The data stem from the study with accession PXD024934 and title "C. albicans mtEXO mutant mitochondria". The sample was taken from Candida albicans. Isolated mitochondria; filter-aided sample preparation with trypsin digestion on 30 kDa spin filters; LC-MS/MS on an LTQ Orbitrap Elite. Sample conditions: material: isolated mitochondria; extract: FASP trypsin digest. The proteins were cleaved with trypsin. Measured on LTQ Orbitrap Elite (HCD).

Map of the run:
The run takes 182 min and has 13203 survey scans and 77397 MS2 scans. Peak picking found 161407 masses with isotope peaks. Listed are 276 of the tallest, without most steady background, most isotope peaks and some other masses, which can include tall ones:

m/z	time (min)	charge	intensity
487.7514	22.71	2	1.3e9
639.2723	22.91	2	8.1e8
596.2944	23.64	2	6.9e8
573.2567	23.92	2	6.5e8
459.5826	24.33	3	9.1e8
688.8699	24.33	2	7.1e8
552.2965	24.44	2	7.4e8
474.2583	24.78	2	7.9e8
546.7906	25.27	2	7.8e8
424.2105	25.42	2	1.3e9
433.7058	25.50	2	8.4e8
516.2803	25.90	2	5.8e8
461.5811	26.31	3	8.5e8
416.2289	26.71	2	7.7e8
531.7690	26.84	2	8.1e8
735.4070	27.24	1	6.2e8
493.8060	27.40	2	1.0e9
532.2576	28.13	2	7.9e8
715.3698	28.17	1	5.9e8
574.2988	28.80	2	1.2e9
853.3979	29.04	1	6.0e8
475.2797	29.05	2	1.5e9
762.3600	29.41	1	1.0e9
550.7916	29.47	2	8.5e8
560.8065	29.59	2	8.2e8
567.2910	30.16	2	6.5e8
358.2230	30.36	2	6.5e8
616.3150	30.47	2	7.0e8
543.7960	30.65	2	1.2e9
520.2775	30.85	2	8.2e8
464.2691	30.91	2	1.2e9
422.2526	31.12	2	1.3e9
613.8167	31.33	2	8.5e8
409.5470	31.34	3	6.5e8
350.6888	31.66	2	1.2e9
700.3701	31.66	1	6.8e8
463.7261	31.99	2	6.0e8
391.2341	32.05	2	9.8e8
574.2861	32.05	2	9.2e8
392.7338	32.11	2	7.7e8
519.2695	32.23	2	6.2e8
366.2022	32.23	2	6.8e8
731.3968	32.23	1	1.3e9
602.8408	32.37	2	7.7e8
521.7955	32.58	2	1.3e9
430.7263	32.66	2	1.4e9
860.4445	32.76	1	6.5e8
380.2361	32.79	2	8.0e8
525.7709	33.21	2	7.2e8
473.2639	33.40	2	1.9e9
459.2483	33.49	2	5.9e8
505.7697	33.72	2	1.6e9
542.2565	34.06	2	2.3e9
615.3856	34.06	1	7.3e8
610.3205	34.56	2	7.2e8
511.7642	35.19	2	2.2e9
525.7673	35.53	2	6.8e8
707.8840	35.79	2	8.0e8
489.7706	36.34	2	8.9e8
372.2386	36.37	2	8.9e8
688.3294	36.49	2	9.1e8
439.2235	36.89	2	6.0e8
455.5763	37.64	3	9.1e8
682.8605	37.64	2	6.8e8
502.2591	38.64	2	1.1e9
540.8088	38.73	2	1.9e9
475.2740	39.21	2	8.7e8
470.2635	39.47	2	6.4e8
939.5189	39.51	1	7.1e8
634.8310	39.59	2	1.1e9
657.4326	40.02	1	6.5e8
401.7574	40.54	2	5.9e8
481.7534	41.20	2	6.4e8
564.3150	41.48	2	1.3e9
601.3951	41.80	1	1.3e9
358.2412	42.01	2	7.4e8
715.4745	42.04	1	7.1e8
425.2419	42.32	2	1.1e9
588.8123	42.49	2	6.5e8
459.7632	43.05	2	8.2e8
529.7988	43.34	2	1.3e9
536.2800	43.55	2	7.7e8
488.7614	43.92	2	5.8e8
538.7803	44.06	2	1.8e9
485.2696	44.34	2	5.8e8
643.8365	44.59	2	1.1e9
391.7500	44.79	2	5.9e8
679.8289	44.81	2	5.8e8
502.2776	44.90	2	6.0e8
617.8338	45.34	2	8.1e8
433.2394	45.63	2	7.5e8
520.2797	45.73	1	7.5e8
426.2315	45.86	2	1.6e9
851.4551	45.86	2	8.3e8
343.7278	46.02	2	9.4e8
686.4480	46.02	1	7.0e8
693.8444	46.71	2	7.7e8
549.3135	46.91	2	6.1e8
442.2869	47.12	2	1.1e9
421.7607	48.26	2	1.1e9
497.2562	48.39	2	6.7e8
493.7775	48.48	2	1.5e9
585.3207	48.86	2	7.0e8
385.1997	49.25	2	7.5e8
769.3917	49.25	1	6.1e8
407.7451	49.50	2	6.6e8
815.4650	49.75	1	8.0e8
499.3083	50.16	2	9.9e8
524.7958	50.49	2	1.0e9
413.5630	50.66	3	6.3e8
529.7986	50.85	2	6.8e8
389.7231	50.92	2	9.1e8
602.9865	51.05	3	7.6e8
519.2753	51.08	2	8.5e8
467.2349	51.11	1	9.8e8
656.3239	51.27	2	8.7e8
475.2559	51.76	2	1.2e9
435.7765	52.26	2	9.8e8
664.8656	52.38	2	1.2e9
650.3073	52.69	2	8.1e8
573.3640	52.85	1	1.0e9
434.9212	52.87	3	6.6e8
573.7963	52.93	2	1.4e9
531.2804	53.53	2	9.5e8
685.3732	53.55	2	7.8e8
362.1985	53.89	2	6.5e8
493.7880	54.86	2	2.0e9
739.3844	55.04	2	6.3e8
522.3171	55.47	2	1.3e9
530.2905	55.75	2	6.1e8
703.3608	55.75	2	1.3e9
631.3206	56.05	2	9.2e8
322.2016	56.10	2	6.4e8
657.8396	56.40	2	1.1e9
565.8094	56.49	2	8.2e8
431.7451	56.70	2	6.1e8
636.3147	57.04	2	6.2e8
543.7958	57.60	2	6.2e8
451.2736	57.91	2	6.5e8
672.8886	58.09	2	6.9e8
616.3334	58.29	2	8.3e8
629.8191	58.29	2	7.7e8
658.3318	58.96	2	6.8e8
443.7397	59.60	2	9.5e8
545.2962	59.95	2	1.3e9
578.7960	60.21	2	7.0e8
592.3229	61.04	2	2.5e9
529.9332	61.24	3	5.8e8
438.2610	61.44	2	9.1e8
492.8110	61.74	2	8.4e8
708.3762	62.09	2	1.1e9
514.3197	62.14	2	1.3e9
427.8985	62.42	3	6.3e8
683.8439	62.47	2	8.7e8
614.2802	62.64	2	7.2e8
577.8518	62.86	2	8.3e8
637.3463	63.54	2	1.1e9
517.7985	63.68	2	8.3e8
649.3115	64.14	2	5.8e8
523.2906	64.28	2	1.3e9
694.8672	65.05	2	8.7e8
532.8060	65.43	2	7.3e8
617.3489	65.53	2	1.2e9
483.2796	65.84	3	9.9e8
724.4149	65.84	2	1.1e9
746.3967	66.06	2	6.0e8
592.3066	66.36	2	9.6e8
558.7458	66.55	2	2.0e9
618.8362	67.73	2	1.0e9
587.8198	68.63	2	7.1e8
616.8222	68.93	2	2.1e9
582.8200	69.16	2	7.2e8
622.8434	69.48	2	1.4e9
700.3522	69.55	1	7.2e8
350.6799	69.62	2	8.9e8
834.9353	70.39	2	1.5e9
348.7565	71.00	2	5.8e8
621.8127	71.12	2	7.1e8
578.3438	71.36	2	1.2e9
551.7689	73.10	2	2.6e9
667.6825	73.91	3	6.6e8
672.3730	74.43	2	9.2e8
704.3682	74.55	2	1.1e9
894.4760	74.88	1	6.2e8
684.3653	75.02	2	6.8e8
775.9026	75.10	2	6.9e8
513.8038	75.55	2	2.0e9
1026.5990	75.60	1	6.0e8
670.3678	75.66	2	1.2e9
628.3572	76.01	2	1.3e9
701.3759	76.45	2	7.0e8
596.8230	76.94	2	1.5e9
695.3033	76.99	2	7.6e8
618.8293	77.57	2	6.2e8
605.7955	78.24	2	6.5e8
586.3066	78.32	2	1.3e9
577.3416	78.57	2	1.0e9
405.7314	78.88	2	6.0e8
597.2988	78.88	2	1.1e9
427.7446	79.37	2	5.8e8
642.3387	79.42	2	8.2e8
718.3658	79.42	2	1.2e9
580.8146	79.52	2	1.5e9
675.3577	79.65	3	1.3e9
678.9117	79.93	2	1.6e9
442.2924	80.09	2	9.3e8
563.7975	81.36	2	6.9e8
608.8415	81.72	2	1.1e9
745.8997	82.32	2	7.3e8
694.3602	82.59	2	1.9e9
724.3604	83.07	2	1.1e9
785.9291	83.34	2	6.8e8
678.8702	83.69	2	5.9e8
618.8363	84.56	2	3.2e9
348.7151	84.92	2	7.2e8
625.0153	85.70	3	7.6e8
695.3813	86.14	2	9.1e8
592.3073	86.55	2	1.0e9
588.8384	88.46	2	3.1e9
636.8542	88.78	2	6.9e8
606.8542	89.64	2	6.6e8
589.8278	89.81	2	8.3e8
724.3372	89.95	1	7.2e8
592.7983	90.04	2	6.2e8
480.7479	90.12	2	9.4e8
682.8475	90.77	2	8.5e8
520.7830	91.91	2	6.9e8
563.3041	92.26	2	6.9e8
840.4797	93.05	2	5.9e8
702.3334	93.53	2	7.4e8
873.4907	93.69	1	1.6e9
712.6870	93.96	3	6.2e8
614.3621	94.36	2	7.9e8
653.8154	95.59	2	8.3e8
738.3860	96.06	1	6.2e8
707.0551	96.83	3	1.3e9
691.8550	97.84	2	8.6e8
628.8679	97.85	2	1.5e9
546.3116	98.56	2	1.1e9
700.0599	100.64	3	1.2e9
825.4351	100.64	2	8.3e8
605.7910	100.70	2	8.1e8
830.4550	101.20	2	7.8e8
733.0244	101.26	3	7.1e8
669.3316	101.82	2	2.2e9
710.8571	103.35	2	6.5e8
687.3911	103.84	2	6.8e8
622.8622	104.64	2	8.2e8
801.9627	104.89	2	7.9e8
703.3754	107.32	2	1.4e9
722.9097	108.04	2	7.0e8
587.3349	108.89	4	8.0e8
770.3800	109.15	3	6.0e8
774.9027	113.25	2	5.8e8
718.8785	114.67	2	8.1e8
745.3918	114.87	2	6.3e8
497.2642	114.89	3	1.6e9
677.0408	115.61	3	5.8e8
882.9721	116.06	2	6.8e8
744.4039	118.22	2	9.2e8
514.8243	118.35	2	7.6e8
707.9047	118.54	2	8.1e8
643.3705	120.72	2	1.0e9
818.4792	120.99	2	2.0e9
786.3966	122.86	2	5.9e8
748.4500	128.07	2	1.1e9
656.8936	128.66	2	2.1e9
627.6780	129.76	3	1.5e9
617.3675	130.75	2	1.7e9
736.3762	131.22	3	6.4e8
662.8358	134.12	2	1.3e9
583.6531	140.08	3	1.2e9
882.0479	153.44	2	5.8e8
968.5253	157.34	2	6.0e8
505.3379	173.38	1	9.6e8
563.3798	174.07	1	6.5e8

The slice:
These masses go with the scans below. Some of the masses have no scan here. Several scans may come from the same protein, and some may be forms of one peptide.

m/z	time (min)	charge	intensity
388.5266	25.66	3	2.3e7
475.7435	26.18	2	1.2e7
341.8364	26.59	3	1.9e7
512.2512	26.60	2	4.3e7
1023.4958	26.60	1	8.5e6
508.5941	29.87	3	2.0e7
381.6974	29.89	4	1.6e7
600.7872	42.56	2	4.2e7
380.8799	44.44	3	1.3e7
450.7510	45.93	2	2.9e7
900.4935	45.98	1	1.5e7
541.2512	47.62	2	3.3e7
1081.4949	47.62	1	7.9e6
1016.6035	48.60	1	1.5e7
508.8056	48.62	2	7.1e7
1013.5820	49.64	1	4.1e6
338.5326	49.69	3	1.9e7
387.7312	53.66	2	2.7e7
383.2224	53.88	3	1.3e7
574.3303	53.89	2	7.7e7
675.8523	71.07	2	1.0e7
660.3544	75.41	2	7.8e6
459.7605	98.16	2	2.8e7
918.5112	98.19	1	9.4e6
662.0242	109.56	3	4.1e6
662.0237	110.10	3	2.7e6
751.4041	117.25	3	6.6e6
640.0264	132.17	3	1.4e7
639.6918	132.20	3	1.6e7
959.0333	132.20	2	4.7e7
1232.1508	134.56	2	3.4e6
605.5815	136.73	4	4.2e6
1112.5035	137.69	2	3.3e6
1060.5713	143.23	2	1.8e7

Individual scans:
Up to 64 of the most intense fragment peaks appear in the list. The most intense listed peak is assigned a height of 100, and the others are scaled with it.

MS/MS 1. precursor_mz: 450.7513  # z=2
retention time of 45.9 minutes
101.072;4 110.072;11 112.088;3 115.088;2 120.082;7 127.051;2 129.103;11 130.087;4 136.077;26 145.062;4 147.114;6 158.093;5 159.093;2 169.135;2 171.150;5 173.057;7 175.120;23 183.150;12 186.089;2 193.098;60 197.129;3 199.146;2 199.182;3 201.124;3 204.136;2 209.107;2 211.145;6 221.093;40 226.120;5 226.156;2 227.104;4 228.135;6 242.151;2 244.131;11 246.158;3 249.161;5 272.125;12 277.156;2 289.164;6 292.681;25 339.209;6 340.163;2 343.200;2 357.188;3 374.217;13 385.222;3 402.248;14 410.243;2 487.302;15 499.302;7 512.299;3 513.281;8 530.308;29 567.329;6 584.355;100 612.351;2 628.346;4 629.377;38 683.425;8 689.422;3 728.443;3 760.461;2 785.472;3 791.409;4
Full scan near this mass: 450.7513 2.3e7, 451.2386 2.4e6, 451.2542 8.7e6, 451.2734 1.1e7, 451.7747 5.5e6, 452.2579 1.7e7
Peptide matches:
#1 N[Deamidated]GVVQLNR: very strong, 99%
Source protein: Dolichyl-diphosphooligosaccharide--protein glycosyltransferase subunit WBP1 (WBP1, A0A1D8PF22)
Annotated peaks:
  101.072 imm. Q
  112.088 imm. R-NH3
  145.062 a2
  158.093 y1-NH3
  173.057 b2
  175.120 y1
  244.131 a3
  272.125 b3
  289.164 y2
  385.222 y3-NH3
  402.248 y3
  512.299 y4-H2O
  513.281 y4-NH3
  530.308 y4
  612.351 y5-NH3
  629.377 y5
  728.443 y6
  785.472 y7

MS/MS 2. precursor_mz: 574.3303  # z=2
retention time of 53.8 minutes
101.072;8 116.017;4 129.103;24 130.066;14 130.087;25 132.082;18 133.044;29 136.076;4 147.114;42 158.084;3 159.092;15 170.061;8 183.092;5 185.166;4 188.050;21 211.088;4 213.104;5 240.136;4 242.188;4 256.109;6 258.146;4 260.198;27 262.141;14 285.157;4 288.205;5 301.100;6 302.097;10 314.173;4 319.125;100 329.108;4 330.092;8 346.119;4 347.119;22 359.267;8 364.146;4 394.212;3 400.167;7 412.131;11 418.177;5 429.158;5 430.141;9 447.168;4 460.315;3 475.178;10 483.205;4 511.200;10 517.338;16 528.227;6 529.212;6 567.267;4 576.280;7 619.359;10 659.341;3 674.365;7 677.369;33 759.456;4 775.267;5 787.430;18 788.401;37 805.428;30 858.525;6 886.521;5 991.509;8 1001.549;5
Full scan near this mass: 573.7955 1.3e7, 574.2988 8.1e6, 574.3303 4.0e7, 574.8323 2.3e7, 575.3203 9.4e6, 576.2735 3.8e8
Peptide matches:
#1 RPGLSYLVDK: strong, 90%
Source protein: Dolichyl-diphosphooligosaccharide--protein glycosyltransferase subunit WBP1 (WBP1, A0A1D8PF22)
Annotated peaks:
  129.103 y1-H2O
  130.087 y1-NH3
  136.076 imm. Y
  147.114 y1
  262.141 y2
  674.365 b6
  858.525 a8
  886.521 b8
  1001.549 b9

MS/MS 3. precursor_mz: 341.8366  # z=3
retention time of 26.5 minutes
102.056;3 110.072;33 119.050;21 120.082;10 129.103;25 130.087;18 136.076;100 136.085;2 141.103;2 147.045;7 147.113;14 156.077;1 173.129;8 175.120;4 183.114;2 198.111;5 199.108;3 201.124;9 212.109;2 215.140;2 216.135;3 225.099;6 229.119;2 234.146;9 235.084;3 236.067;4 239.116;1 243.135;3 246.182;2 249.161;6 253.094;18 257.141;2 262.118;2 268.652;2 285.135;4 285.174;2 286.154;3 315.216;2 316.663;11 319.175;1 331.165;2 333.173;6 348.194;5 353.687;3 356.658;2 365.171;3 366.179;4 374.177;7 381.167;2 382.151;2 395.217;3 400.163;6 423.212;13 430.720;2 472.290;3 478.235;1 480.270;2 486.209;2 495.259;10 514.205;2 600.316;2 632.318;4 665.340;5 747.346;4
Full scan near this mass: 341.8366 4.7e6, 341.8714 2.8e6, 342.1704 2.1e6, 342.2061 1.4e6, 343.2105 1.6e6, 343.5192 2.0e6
Peptide matches:
#1 YIDHFNSK: very strong, 99%
Source protein: Dolichyl-diphosphooligosaccharide--protein glycosyltransferase subunit WBP1 (WBP1, A0A1D8PF22)
Annotated peaks:
  110.072 imm. H
  120.082 imm. F
  129.103 y1-H2O
  130.087 y1-NH3
  136.076 imm. Y
  147.113 y1
  201.124 internal ID-CO
  216.135 y2-H2O
  225.099 internal DH-CO
  229.119 internal ID
  234.146 y2
  249.161 a2
  253.094 internal DH
  257.141 internal HF-CO
  262.118 internal FN
  285.135 internal HF
  316.663 y5²⁺
  331.165 y3-NH3
  365.171 y6-H2O²⁺
  366.179 internal IDH
  374.177 y6²⁺
  400.163 internal DHF
  430.720 y7²⁺
  478.235 y4-NH3
  486.209 internal HFNS
  495.259 y4
  514.205 internal DHFN
  632.318 y5
  747.346 y6

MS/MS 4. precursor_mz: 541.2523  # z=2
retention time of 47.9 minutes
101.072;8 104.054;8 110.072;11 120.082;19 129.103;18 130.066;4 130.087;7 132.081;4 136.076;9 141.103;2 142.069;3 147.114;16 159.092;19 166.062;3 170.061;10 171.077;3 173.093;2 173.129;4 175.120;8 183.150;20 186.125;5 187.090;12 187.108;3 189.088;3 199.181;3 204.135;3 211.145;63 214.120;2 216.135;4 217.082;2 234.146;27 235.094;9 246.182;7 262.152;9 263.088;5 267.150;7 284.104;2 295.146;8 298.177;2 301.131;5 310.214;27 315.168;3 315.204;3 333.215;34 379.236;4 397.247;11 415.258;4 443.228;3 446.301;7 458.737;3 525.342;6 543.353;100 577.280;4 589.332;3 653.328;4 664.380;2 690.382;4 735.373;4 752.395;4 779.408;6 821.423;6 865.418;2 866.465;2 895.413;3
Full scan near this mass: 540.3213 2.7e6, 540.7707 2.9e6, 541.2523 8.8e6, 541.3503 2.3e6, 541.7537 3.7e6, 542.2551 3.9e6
Peptide matches:
#1 WC[Carbamidomethyl]FQQQGK: strong, 90%
Source protein: Dolichyl-diphosphooligosaccharide--protein glycosyltransferase subunit WBP1 (WBP1, A0A1D8PF22)
Annotated peaks:
  101.072 imm. Q
  120.082 imm. F
  129.103 y1-H2O
  130.087 y1-NH3
  147.114 y1
  159.092 imm. W
  186.125 y2-H2O
  187.108 y2-NH3
  204.135 y2
  315.168 y3-NH3
  443.228 y4-NH3
  735.373 y6
  895.413 y7

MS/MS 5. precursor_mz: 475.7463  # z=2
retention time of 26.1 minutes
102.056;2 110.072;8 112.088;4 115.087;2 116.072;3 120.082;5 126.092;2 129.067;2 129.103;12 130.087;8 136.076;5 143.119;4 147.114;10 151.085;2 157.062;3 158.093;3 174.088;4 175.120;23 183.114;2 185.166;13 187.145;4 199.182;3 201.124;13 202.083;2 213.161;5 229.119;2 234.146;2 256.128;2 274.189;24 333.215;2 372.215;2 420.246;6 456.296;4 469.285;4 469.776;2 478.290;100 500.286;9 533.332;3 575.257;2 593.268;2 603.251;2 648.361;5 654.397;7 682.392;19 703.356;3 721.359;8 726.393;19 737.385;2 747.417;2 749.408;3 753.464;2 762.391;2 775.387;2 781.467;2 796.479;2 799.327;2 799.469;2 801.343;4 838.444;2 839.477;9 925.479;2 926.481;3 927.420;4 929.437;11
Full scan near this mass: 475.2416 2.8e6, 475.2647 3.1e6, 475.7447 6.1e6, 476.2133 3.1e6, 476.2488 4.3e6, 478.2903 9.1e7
Peptide matches:
#1 NSTDLSSVK: strong, 90%
Source protein: Actin cytoskeleton-regulatory complex protein END3 (END3, Q5AJ82)
Annotated peaks:
  129.103 y1-H2O
  130.087 y1-NH3
  147.114 y1
  174.088 a2
  202.083 b2
  333.215 y3
  420.246 y4
  533.332 y5
  648.361 y6
  749.408 y7

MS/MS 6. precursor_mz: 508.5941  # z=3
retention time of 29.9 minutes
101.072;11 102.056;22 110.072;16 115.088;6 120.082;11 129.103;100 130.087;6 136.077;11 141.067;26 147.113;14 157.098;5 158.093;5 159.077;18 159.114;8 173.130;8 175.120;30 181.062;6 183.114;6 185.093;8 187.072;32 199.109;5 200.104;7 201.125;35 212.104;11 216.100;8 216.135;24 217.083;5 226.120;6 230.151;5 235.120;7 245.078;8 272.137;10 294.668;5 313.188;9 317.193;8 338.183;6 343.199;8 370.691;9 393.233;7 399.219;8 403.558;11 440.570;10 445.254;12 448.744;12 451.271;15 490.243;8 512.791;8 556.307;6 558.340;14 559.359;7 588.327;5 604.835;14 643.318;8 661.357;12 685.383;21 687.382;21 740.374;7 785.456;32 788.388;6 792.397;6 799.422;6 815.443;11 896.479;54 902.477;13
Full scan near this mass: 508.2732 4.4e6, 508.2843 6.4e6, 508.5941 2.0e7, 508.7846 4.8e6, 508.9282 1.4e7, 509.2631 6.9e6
Peptide matches:
#1 ADEPSKPNPHLYR: very strong, 99%
Source protein: Dolichyl-diphosphooligosaccharide--protein glycosyltransferase subunit WBP1 (WBP1, A0A1D8PF22)
Annotated peaks:
  102.056 imm. E
  110.072 imm. H
  136.077 imm. Y
  158.093 y1-NH3
  159.077 a2
  175.120 y1
  187.072 b2
  294.668 y4²⁺
  313.188 internal PSK
  338.183 y2
  343.199 y5²⁺
  403.558 y10³⁺
  448.744 y7²⁺
  451.271 y3
  512.791 y8²⁺
  556.307 y9²⁺
  588.327 y4
  604.835 y10²⁺
  685.383 y5
  799.422 y6
  896.479 y7
Probable co-eluting peptide: LSQEIQAAR, 2+, precursor 508.28. Ions: b2 201.125, y3 317.193, y4 445.254, y5 558.340, y6 687.382, y7 815.443, y8 902.477

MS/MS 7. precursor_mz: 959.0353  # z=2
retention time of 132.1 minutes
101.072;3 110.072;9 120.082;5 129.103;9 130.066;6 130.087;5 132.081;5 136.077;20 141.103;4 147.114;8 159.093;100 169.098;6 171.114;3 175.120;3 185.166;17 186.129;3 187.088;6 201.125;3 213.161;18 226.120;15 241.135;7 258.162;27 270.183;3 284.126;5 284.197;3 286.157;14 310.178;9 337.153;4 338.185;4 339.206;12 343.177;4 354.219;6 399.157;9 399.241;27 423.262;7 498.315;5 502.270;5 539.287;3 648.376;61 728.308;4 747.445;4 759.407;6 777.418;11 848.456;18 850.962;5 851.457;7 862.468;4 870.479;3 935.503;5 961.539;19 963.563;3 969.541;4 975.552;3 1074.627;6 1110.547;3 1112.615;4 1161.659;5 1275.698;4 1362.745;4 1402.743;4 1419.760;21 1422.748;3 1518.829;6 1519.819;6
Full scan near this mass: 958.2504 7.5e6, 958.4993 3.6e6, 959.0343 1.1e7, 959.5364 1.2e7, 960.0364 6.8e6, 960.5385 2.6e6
Peptide matches:
#1 LVWVGSNSLLAEPQLYK: very strong, 99%
Source protein: Dolichyl-diphosphooligosaccharide--protein glycosyltransferase subunit WBP1 (WBP1, A0A1D8PF22)
Annotated peaks:
  101.072 imm. Q
  129.103 y1-H2O
  130.087 y1-NH3
  136.077 imm. Y
  147.114 y1
  159.093 imm. W
  185.166 a2
  201.125 internal SL
  213.161 b2
  226.120 internal PQ
  258.162 internal VW-CO
  286.157 internal VW
  310.178 y2
  339.206 internal PQL
  343.177 internal WVG
  399.241 b3
  423.262 y3
  498.315 b4
  502.270 internal PQLY
  648.376 y5
  759.407 y6-H2O
  777.418 y6
  848.456 y7
  961.539 y8
  1074.627 y9
  1161.659 y10
  1275.698 y11
  1362.745 y12
  1419.760 y13
  1518.829 y14

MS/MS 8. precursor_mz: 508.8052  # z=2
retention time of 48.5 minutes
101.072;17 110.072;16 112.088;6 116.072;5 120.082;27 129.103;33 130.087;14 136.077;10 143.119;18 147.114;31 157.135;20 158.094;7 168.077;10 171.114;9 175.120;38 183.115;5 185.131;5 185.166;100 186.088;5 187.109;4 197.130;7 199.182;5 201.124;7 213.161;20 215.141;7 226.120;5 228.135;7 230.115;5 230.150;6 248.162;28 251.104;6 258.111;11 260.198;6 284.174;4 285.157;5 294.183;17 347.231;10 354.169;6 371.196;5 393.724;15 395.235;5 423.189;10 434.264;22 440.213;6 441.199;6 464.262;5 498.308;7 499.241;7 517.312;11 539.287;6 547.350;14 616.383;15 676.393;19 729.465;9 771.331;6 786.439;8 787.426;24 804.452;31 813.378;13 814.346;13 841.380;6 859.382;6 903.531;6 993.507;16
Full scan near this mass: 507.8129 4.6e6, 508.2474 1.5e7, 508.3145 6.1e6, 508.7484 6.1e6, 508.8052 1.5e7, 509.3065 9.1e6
Peptide matches:
#1 LVQELSVTK: very strong, 99%
Source protein: Dolichyl-diphosphooligosaccharide--protein glycosyltransferase subunit WBP1 (WBP1, A0A1D8PF22)
Annotated peaks:
  101.072 imm. Q
  129.103 y1-H2O
  130.087 y1-NH3
  147.114 y1
  183.115 internal LS-H2O
  185.166 a2
  187.109 internal SV
  201.124 internal LS
  213.161 b2
  228.135 internal VQ
  230.115 internal QE-CO
  230.150 y2-H2O
  248.162 y2
  258.111 internal QE
  347.231 y3
  371.196 internal QEL
  393.724 y7-H2O²⁺
  434.264 y4
  547.350 y5
  676.393 y6
  786.439 y7-H2O
  787.426 y7-NH3
  804.452 y7

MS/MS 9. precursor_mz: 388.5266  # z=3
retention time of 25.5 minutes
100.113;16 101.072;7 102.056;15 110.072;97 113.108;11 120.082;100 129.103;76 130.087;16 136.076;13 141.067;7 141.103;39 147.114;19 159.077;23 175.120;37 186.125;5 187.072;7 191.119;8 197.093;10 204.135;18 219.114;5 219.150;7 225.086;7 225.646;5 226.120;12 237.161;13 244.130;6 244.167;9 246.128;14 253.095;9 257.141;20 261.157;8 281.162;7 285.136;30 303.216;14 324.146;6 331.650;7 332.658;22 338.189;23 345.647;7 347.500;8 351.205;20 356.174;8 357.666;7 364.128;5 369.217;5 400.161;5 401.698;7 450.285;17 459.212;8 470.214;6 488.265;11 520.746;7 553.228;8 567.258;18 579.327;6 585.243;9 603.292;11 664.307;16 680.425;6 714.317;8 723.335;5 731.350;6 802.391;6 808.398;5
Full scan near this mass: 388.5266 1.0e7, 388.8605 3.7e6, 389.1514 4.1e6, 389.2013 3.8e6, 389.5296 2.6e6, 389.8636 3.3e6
Peptide matches:
#1 HFANDEFKR: very strong, 99%
Source protein: Dolichyl-diphosphooligosaccharide--protein glycosyltransferase subunit WBP1 (WBP1, A0A1D8PF22)
Annotated peaks:
  102.056 imm. E
  110.072 imm. H
  120.082 imm. F
  175.120 y1
  225.646 y3²⁺
  257.141 a2
  281.162 y4-H2O²⁺
  285.136 b2
  303.216 y2
  356.174 b3
  450.285 y3
  470.214 b4
  579.327 y4
  585.243 b5
  808.398 y6

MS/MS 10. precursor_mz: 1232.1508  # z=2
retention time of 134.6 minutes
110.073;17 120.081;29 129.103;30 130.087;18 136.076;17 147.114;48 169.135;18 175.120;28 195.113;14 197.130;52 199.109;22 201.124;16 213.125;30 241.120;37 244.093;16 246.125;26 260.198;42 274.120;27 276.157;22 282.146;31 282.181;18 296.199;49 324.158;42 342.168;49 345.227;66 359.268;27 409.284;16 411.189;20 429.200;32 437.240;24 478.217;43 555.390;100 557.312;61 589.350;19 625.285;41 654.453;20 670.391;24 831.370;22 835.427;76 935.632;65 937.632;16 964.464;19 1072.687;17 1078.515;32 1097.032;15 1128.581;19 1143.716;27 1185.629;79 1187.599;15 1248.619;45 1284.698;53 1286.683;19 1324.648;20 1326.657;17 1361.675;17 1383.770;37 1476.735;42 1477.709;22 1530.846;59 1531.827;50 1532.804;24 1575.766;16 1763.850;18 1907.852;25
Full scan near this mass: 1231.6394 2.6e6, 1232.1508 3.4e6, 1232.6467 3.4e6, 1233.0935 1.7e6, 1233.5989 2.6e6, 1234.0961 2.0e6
Peptide matches:
#1 FINENSNIFVVGGSQSVLPDGLR at M+1: strong, 85%
Source protein: Dolichyl-diphosphooligosaccharide--protein glycosyltransferase subunit WBP1 (WBP1, A0A1D8PF22)
Annotated peaks:
  120.081 imm. F
  175.120 y1
  345.227 y3
  557.312 y5
  670.391 y6
  1185.629 y12
  1284.698 y13
  1383.770 y14
  1530.846 y15

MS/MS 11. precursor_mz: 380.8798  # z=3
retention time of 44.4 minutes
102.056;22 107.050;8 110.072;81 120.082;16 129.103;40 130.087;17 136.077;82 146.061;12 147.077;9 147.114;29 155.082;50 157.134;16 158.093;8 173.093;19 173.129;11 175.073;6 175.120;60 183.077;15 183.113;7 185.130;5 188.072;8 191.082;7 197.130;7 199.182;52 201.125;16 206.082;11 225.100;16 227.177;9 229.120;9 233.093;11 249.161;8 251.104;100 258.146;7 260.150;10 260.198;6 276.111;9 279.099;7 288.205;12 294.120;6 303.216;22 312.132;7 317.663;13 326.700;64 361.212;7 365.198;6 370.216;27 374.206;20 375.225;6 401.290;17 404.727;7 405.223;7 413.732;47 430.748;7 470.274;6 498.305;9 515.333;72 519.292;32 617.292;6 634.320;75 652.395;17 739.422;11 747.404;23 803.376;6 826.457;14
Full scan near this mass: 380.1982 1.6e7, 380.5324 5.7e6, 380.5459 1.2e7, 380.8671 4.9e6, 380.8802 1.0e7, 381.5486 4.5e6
Peptide matches:
#1 EALSSHNLLR at M+1: very strong, 99%
Source protein: Dolichyl-diphosphooligosaccharide--protein glycosyltransferase subunit WBP1 (WBP1, A0A1D8PF22)
Annotated peaks:
  102.056 a1
  110.072 imm. H
  158.093 y1-NH3
  173.093 a2
  175.120 y1
  183.077 b2-H2O
  288.205 y2
  294.120 internal SSH-H2O
  312.132 internal SSH
  326.700 y5²⁺
  361.212 y6-H2O²⁺
  365.198 internal HNL
  370.216 y6²⁺
  401.290 y3
  404.727 y7-H2O²⁺
  405.223 y7-NH3²⁺
  413.732 y7²⁺
  470.274 y8²⁺
  498.305 y4-NH3
  515.333 y4
  652.395 y5
  739.422 y6
  826.457 y7

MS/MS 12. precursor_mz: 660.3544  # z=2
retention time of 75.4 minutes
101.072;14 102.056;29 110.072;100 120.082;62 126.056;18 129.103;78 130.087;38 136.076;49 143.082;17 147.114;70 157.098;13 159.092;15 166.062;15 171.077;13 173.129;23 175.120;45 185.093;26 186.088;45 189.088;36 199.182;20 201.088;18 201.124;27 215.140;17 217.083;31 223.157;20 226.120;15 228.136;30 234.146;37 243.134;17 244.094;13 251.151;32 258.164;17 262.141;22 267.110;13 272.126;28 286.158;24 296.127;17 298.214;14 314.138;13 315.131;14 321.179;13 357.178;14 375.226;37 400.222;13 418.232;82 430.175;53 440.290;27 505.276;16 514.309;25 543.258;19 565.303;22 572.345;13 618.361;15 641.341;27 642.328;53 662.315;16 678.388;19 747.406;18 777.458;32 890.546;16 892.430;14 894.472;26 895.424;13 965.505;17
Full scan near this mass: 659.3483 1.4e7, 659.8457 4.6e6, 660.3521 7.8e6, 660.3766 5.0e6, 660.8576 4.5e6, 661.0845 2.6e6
Peptide matches:
#1 YEHLVLFPSSK: very strong, 99%
Source protein: Dolichyl-diphosphooligosaccharide--protein glycosyltransferase subunit WBP1 (WBP1, A0A1D8PF22)
Annotated peaks:
  102.056 imm. E
  110.072 imm. H
  120.082 imm. F
  129.103 y1-H2O
  130.087 y1-NH3
  136.076 imm. Y
  147.114 y1
  157.098 internal PS-CO
  185.093 internal PS
  223.157 internal HL-CO
  234.146 y2
  251.151 internal HL
  267.110 internal EH
  272.126 internal PSS
  321.179 y3
  400.222 y4-H2O
  418.232 y4
  430.175 b3
  514.309 y9²⁺
  543.258 b4
  565.303 y5
  642.328 b5
  678.388 y6
  777.458 y7
  890.546 y8

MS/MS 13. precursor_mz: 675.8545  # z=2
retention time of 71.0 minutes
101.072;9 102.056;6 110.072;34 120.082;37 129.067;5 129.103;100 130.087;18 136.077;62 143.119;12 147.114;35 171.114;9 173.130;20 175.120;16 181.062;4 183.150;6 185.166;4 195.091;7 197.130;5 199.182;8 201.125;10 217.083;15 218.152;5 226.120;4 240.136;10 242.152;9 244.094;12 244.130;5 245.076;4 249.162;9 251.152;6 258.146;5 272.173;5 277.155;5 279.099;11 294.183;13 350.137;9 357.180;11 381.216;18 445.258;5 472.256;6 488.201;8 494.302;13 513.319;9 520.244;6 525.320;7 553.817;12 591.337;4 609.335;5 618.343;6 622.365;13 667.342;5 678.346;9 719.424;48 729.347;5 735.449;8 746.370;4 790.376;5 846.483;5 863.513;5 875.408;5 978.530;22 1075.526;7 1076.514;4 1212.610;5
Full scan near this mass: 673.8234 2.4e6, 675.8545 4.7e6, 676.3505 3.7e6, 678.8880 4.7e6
Peptide matches:
#1 DEKDQLQLSFK: very strong, 99%
Source protein: Dolichyl-diphosphooligosaccharide--protein glycosyltransferase subunit WBP1 (WBP1, A0A1D8PF22)
Annotated peaks:
  101.072 imm. Q
  102.056 imm. E
  120.082 imm. F
  129.103 y1-H2O
  130.087 y1-NH3
  147.114 y1
  217.083 a2
  245.076 b2
  277.155 y2-NH3
  294.183 y2
  357.180 internal DQL
  381.216 y3
  488.201 b4
  494.302 y4
  553.817 y9²⁺
  609.335 y10-H2O²⁺
  618.343 y10²⁺
  622.365 y5
  667.342 p-NH3²⁺
  729.347 b6
  735.449 y6
  846.483 y7-NH3
  863.513 y7
  978.530 y8

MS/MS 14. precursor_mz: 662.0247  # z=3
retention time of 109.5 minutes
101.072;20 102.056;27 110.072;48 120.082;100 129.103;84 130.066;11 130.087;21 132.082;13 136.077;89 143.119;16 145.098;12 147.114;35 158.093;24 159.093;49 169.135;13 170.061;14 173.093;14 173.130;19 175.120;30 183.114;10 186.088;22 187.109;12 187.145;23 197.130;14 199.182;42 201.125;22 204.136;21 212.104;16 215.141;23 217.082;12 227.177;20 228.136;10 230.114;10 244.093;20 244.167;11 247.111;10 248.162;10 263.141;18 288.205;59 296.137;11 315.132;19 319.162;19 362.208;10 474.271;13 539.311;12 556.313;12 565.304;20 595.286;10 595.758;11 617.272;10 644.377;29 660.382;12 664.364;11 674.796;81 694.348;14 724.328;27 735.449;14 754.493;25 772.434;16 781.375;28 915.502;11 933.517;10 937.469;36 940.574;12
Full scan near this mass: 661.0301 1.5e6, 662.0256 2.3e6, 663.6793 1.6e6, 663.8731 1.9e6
Peptide matches:
#1 IKDQAIYTIGVSEFVDGK at M+1: very strong, 99%
Source protein: Dolichyl-diphosphooligosaccharide--protein glycosyltransferase subunit WBP1 (WBP1, A0A1D8PF22)
Annotated peaks:
  101.072 imm. Q
  102.056 imm. E
  120.082 imm. F
  129.103 y1-H2O
  130.087 y1-NH3
  136.077 imm. Y
  147.114 y1
  187.109 y2-NH3
  204.136 y2
  315.132 internal DQA
  319.162 y3
  556.313 b5
  565.304 y5
  694.348 y6
  781.375 y7
  915.502 b8-H2O
  933.517 b8
  937.469 y9

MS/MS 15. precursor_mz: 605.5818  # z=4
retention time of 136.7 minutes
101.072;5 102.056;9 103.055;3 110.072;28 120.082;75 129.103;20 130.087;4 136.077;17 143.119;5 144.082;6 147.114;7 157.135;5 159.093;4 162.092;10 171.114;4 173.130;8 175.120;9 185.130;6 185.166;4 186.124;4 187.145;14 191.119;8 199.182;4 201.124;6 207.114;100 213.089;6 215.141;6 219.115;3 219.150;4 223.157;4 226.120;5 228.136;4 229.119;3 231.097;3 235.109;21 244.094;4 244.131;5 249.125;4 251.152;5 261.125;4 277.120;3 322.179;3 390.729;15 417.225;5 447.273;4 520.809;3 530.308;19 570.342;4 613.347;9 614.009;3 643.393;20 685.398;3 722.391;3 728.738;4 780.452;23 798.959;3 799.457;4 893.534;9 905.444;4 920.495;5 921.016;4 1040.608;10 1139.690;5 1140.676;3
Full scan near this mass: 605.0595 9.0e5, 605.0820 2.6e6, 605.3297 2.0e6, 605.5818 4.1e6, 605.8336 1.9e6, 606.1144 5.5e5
Peptide matches:
#1 SFETIDKDQTLVFLHILNQR at M+2: very strong, 98%
Source protein: Actin cytoskeleton-regulatory complex protein END3 (END3, Q5AJ82)
Annotated peaks:
  101.072 imm. Q
  102.056 imm. E
  110.072 imm. H
  120.082 imm. F
  175.120 y1
  187.145 internal TI-CO
  201.124 internal ID-CO
  207.114 a2
  213.089 internal ET-H2O
  215.141 internal TI
  223.157 internal LH-CO
  228.136 internal LN
  229.119 internal ID
  231.097 internal ET
  235.109 b2
  244.094 internal DQ
  244.131 internal DK
  249.125 internal FE-CO
  251.152 internal LH
  277.120 internal FE
  390.729 y6²⁺
  417.225 y3
  447.273 y7²⁺
  520.809 y8²⁺
  530.308 y4
  570.342 y9²⁺
  614.009 y15³⁺
  643.393 y5
  685.398 y17³⁺
  780.452 y6
  798.959 y13²⁺
  799.457 y13²⁺+i
  893.534 y7
  1040.608 y8
  1139.690 y9

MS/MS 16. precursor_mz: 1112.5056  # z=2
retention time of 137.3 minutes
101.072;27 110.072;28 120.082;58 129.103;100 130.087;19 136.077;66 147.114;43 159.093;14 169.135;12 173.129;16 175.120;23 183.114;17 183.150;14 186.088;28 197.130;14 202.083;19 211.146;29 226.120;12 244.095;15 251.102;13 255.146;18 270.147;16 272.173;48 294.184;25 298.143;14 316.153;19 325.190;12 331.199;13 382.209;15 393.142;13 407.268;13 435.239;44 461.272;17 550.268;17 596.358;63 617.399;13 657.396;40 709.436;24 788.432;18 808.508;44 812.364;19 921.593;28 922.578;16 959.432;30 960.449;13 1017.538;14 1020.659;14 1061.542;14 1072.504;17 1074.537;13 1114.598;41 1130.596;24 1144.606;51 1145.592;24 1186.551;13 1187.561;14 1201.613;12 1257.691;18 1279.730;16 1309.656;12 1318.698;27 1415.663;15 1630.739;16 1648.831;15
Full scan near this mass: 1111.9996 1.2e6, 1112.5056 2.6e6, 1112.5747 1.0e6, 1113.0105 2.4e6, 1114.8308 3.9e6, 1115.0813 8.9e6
Peptide matches:
#1 ISDYNSEDINLFFDDYPR at M+1: strong, 95%
Source protein: Dolichyl-diphosphooligosaccharide--protein glycosyltransferase subunit WBP1 (WBP1, A0A1D8PF22)
Annotated peaks:
  120.082 imm. F
  136.077 imm. Y
  173.129 a2
  175.120 y1
  183.114 b2-H2O
  255.146 y2-NH3
  272.173 y2
  298.143 b3-H2O
  316.153 b3
  393.142 internal DYN
  435.239 y3
  550.268 y4
  812.364 y6
  959.432 y7
  1072.504 y8
  1186.551 y9
  1187.561 y9+i
  1630.739 y13

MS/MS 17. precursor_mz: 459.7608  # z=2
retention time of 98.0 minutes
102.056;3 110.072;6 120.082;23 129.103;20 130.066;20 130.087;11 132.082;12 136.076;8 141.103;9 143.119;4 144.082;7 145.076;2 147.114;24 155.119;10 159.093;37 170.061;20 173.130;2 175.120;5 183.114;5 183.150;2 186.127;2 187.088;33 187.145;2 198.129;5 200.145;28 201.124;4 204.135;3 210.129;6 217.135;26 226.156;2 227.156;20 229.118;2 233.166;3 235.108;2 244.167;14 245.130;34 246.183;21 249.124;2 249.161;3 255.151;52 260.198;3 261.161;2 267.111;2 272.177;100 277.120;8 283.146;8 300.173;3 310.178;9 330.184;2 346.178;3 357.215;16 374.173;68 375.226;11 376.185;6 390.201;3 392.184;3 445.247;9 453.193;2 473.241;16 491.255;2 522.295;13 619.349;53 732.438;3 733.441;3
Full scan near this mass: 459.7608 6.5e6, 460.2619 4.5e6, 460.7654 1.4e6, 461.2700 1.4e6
Peptide matches:
#1 WIPFEVK: very strong, 99%
Source protein: Dolichyl-diphosphooligosaccharide--protein glycosyltransferase subunit WBP1 (WBP1, A0A1D8PF22)
Annotated peaks:
  102.056 imm. E
  120.082 imm. F
  129.103 y1-H2O
  130.087 y1-NH3
  147.114 y1
  159.093 imm. W
  246.183 y2
  272.177 a2
  300.173 b2
  310.178 y5²⁺
  357.215 y3-H2O
  374.173 internal PFE
  375.226 y3
  473.241 internal PFEV
  522.295 y4
  619.349 y5
  732.438 y6

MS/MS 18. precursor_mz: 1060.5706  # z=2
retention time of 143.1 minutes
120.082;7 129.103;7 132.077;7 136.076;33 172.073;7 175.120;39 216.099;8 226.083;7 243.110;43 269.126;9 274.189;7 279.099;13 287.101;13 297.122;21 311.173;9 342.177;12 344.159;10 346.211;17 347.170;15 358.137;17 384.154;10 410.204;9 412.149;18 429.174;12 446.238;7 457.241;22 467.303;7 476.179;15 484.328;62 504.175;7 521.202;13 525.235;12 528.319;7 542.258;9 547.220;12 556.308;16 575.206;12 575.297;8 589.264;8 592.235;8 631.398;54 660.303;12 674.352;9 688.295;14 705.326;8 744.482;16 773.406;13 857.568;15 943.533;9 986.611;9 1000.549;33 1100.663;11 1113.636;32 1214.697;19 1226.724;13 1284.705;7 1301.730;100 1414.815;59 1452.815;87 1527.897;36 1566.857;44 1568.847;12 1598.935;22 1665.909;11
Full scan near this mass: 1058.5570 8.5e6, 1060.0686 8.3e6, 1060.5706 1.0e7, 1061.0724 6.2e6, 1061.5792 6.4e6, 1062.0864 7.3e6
Peptide matches:
#1 YDGNAALISNNELIFPIVR at M+1: very strong, 99%
Source protein: Dolichyl-diphosphooligosaccharide--protein glycosyltransferase subunit WBP1 (WBP1, A0A1D8PF22)
Annotated peaks:
  120.082 imm. F
  136.076 imm. Y
  172.073 internal GN
  175.120 y1
  243.110 internal GNA
  274.189 y2
  279.099 b2
  287.101 internal DGN
  358.137 internal NNE
  467.303 y4-NH3
  484.328 y4
  504.175 b5-NH3
  521.202 b5
  592.235 b6
  631.398 y5
  688.295 b7-NH3
  705.326 b7
  744.482 y6
  857.568 y7
  986.611 y8
  1100.663 y9
  1214.697 y10
  1284.705 y11-NH3
  1301.730 y11
  1414.815 y12
  1527.897 y13
  1598.935 y14

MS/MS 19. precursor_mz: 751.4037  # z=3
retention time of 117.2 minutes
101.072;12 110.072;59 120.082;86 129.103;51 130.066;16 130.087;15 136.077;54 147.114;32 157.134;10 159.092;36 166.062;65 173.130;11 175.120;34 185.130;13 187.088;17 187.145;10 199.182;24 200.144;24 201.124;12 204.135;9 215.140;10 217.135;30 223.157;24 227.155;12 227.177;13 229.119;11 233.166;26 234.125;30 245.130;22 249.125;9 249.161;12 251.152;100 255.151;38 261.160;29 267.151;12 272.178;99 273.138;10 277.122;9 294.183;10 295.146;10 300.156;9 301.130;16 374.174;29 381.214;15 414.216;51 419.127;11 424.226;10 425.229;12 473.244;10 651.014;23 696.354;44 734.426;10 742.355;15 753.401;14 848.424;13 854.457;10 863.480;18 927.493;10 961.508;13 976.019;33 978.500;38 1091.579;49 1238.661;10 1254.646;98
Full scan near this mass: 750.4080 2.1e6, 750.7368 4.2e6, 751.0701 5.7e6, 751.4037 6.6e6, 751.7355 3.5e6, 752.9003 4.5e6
Peptide matches:
#1 WIPFEVKDEKDQLQLSFK at M+2: strong, 85%
Source protein: Dolichyl-diphosphooligosaccharide--protein glycosyltransferase subunit WBP1 (WBP1, A0A1D8PF22)
Annotated peaks:
  101.072 imm. Q
  120.082 imm. F
  129.103 y1-H2O
  130.087 y1-NH3
  147.114 y1
  159.092 imm. W
  272.178 a2
  294.183 y2
  374.174 internal PFE
  381.214 y3
  473.244 internal PFEV
  651.014 y16³⁺
  927.493 y15²⁺
  961.508 y8-NH3
  976.019 y16²⁺

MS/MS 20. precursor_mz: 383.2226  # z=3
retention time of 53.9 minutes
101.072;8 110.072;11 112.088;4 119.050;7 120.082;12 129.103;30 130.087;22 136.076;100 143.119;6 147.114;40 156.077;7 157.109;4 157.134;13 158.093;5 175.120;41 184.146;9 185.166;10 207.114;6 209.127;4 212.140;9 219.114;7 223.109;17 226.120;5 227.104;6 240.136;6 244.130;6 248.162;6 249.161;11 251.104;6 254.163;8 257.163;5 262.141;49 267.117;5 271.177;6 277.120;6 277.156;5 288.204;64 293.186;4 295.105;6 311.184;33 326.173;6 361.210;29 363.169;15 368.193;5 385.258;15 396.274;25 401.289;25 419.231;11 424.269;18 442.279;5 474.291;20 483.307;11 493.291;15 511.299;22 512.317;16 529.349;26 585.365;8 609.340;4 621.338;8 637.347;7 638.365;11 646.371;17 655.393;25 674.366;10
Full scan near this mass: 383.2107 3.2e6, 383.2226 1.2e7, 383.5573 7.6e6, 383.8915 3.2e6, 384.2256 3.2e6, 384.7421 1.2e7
The same neutral mass as scan 2, at another charge and at about the same time. Recurring here: scan 2's b6, y1 and y2.
Peptide matches:
#1 RPGLSYLVDK: very strong, 99%
Source protein: Dolichyl-diphosphooligosaccharide--protein glycosyltransferase subunit WBP1 (WBP1, A0A1D8PF22)
Annotated peaks:
  112.088 imm. R-NH3
  129.103 y1-H2O
  130.087 y1-NH3
  136.076 imm. Y
  147.114 y1
  223.109 internal SY-CO
  244.130 y2-H2O
  249.161 internal YL-CO
  251.104 internal SY
  254.163 b2
  262.141 y2
  277.156 internal YL
  311.184 b3
  361.210 y3
  396.274 a4
  424.269 b4
  474.291 y4
  483.307 a5
  493.291 b5-H2O
  511.299 b5
  646.371 a6
  674.366 b6

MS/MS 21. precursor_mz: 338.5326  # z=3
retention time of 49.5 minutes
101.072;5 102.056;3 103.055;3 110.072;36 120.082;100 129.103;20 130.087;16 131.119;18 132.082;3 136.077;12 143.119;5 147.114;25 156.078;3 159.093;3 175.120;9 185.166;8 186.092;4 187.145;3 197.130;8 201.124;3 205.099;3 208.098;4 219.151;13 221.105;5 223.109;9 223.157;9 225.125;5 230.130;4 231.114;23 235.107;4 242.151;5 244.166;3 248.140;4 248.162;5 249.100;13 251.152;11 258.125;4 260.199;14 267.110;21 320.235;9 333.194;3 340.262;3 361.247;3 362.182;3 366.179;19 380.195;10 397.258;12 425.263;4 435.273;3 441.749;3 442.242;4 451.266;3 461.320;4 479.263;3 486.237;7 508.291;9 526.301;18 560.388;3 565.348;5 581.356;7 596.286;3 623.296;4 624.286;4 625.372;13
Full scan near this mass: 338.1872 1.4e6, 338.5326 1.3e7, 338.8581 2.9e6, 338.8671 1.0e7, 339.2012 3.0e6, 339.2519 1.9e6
Peptide matches:
#1 LQFVEHIK: very strong, 99%
Source protein: Dolichyl-diphosphooligosaccharide--protein glycosyltransferase subunit WBP1 (WBP1, A0A1D8PF22)
Annotated peaks:
  101.072 imm. Q
  102.056 imm. E
  110.072 imm. H
  120.082 imm. F
  129.103 y1-H2O
  130.087 y1-NH3
  147.114 y1
  223.157 internal HI-CO
  225.125 b2-NH3
  242.151 b2
  249.100 internal EH-H2O
  251.152 internal HI
  260.199 y2
  267.110 internal EH
  362.182 internal EHI-H2O
  366.179 internal VEH
  380.195 internal EHI
  397.258 y3
  441.749 y7-H2O²⁺
  442.242 y7-NH3²⁺
  479.263 internal VEHI
  508.291 y4-H2O
  526.301 y4
  625.372 y5

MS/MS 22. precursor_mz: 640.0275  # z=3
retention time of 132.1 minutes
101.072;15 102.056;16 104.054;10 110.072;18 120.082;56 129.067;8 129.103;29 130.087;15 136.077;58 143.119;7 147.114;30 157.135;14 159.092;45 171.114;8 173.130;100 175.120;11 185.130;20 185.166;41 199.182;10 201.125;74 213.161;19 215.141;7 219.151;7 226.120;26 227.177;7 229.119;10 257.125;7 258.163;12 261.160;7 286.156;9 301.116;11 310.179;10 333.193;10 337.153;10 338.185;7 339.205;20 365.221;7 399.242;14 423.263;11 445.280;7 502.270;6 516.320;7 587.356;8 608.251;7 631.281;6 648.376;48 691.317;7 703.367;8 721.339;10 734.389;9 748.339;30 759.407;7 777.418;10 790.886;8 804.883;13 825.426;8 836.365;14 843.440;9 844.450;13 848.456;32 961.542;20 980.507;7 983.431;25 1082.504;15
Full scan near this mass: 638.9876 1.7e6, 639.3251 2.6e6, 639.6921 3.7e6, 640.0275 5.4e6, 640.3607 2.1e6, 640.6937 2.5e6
Peptide matches:
#1 LVWVGSNSLLAEPQLYK at M+1: very strong, 99%
Source protein: Dolichyl-diphosphooligosaccharide--protein glycosyltransferase subunit WBP1 (WBP1, A0A1D8PF22)
Annotated peaks:
  101.072 imm. Q
  102.056 imm. E
  129.103 y1-H2O
  130.087 y1-NH3
  136.077 imm. Y
  147.114 y1
  159.092 imm. W
  185.166 a2
  213.161 b2
  310.179 y2
  339.205 internal PQL
  399.242 b3
  423.263 y3
  502.270 internal PQLY
  648.376 y5
  759.407 y6-H2O
  777.418 y6
  825.426 b8-H2O
  843.440 b8
  844.450 y15-NH3²⁺
  848.456 y7
  961.542 y8

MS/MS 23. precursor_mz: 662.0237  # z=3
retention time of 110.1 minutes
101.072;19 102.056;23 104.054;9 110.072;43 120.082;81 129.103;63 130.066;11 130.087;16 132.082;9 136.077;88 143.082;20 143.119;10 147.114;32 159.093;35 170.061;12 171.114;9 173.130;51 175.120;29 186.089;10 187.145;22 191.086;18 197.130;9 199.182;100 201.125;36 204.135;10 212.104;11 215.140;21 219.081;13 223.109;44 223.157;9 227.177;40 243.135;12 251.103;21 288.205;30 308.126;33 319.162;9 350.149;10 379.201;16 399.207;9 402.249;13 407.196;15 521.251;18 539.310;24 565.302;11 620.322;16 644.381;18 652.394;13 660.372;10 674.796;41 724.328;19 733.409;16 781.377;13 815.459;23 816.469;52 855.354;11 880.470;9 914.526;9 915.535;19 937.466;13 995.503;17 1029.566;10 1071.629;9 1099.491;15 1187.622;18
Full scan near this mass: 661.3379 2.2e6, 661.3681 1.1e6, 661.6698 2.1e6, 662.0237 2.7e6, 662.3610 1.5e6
Peptide matches:
#1 IKDQAIYTIGVSEFVDGK at M+1: strong, 90%
Source protein: Dolichyl-diphosphooligosaccharide--protein glycosyltransferase subunit WBP1 (WBP1, A0A1D8PF22)
Annotated peaks:
  101.072 imm. Q
  102.056 imm. E
  120.082 imm. F
  129.103 y1-H2O
  130.087 y1-NH3
  136.077 imm. Y
  147.114 y1
  204.135 y2
  319.162 y3
  565.302 y5
  781.377 y7
  937.466 y9
  1029.566 b9-NH3

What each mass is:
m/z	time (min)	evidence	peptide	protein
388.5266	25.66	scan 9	HFANDEFKR	WBP1
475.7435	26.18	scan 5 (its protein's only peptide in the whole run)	NSTDLSSVK	END3 (rests on one peptide)
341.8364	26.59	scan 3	YIDHFNSK	WBP1
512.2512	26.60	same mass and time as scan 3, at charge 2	YIDHFNSK	WBP1
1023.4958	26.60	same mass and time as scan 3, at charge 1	YIDHFNSK	WBP1
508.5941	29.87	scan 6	ADEPSKPNPHLYR	WBP1
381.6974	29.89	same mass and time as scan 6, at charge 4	ADEPSKPNPHLYR	WBP1
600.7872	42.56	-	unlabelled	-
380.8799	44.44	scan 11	EALSSHNLLR at M+1	WBP1
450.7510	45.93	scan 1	N[Deamidated]GVVQLNR	WBP1
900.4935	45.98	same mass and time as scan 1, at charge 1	N[Deamidated]GVVQLNR	WBP1
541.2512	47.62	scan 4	WC[Carbamidomethyl]FQQQGK	WBP1
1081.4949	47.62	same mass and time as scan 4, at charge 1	WC[Carbamidomethyl]FQQQGK	WBP1
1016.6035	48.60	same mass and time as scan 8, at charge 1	LVQELSVTK	WBP1
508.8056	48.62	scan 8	LVQELSVTK	WBP1
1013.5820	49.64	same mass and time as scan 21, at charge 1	LQFVEHIK	WBP1
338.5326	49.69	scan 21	LQFVEHIK	WBP1
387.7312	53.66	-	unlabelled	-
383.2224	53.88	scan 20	RPGLSYLVDK	WBP1
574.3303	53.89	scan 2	RPGLSYLVDK	WBP1
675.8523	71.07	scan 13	DEKDQLQLSFK	WBP1
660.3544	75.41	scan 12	YEHLVLFPSSK	WBP1
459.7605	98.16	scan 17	WIPFEVK	WBP1
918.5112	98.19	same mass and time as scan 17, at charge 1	WIPFEVK	WBP1
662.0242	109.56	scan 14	IKDQAIYTIGVSEFVDGK at M+1	WBP1
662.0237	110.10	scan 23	IKDQAIYTIGVSEFVDGK at M+1	WBP1
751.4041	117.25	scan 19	WIPFEVKDEKDQLQLSFK at M+2	WBP1
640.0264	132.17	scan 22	LVWVGSNSLLAEPQLYK at M+1	WBP1
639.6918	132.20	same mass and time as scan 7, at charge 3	LVWVGSNSLLAEPQLYK	WBP1
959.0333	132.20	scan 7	LVWVGSNSLLAEPQLYK	WBP1
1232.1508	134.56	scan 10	FINENSNIFVVGGSQSVLPDGLR at M+1	WBP1
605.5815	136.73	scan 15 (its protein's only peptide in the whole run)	SFETIDKDQTLVFLHILNQR at M+2	END3 (rests on one peptide)
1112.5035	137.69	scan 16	ISDYNSEDINLFFDDYPR at M+1	WBP1
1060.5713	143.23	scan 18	YDGNAALISNNELIFPIVR at M+1	WBP1

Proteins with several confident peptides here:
- Scans 1, 2, 3, 4, 6, 7, 8, 9, 10, 11, 12, 13, 14, 16, 17, 18, 19, 20, 21, 22 and 23: 18 peptides of Dolichyl-diphosphooligosaccharide--protein glycosyltransferase subunit WBP1 (WBP1, A0A1D8PF22). These scans cover residues 63-91, 98-130, 147-162, 171-198, 238-262, 265-321, 372-381 and 388-396 of its 437 residues.
- Scans 5 and 15: 2 peptides of Actin cytoskeleton-regulatory complex protein END3 (END3, Q5AJ82). These scans cover residues 185-204 and 352-360 of its 395 residues.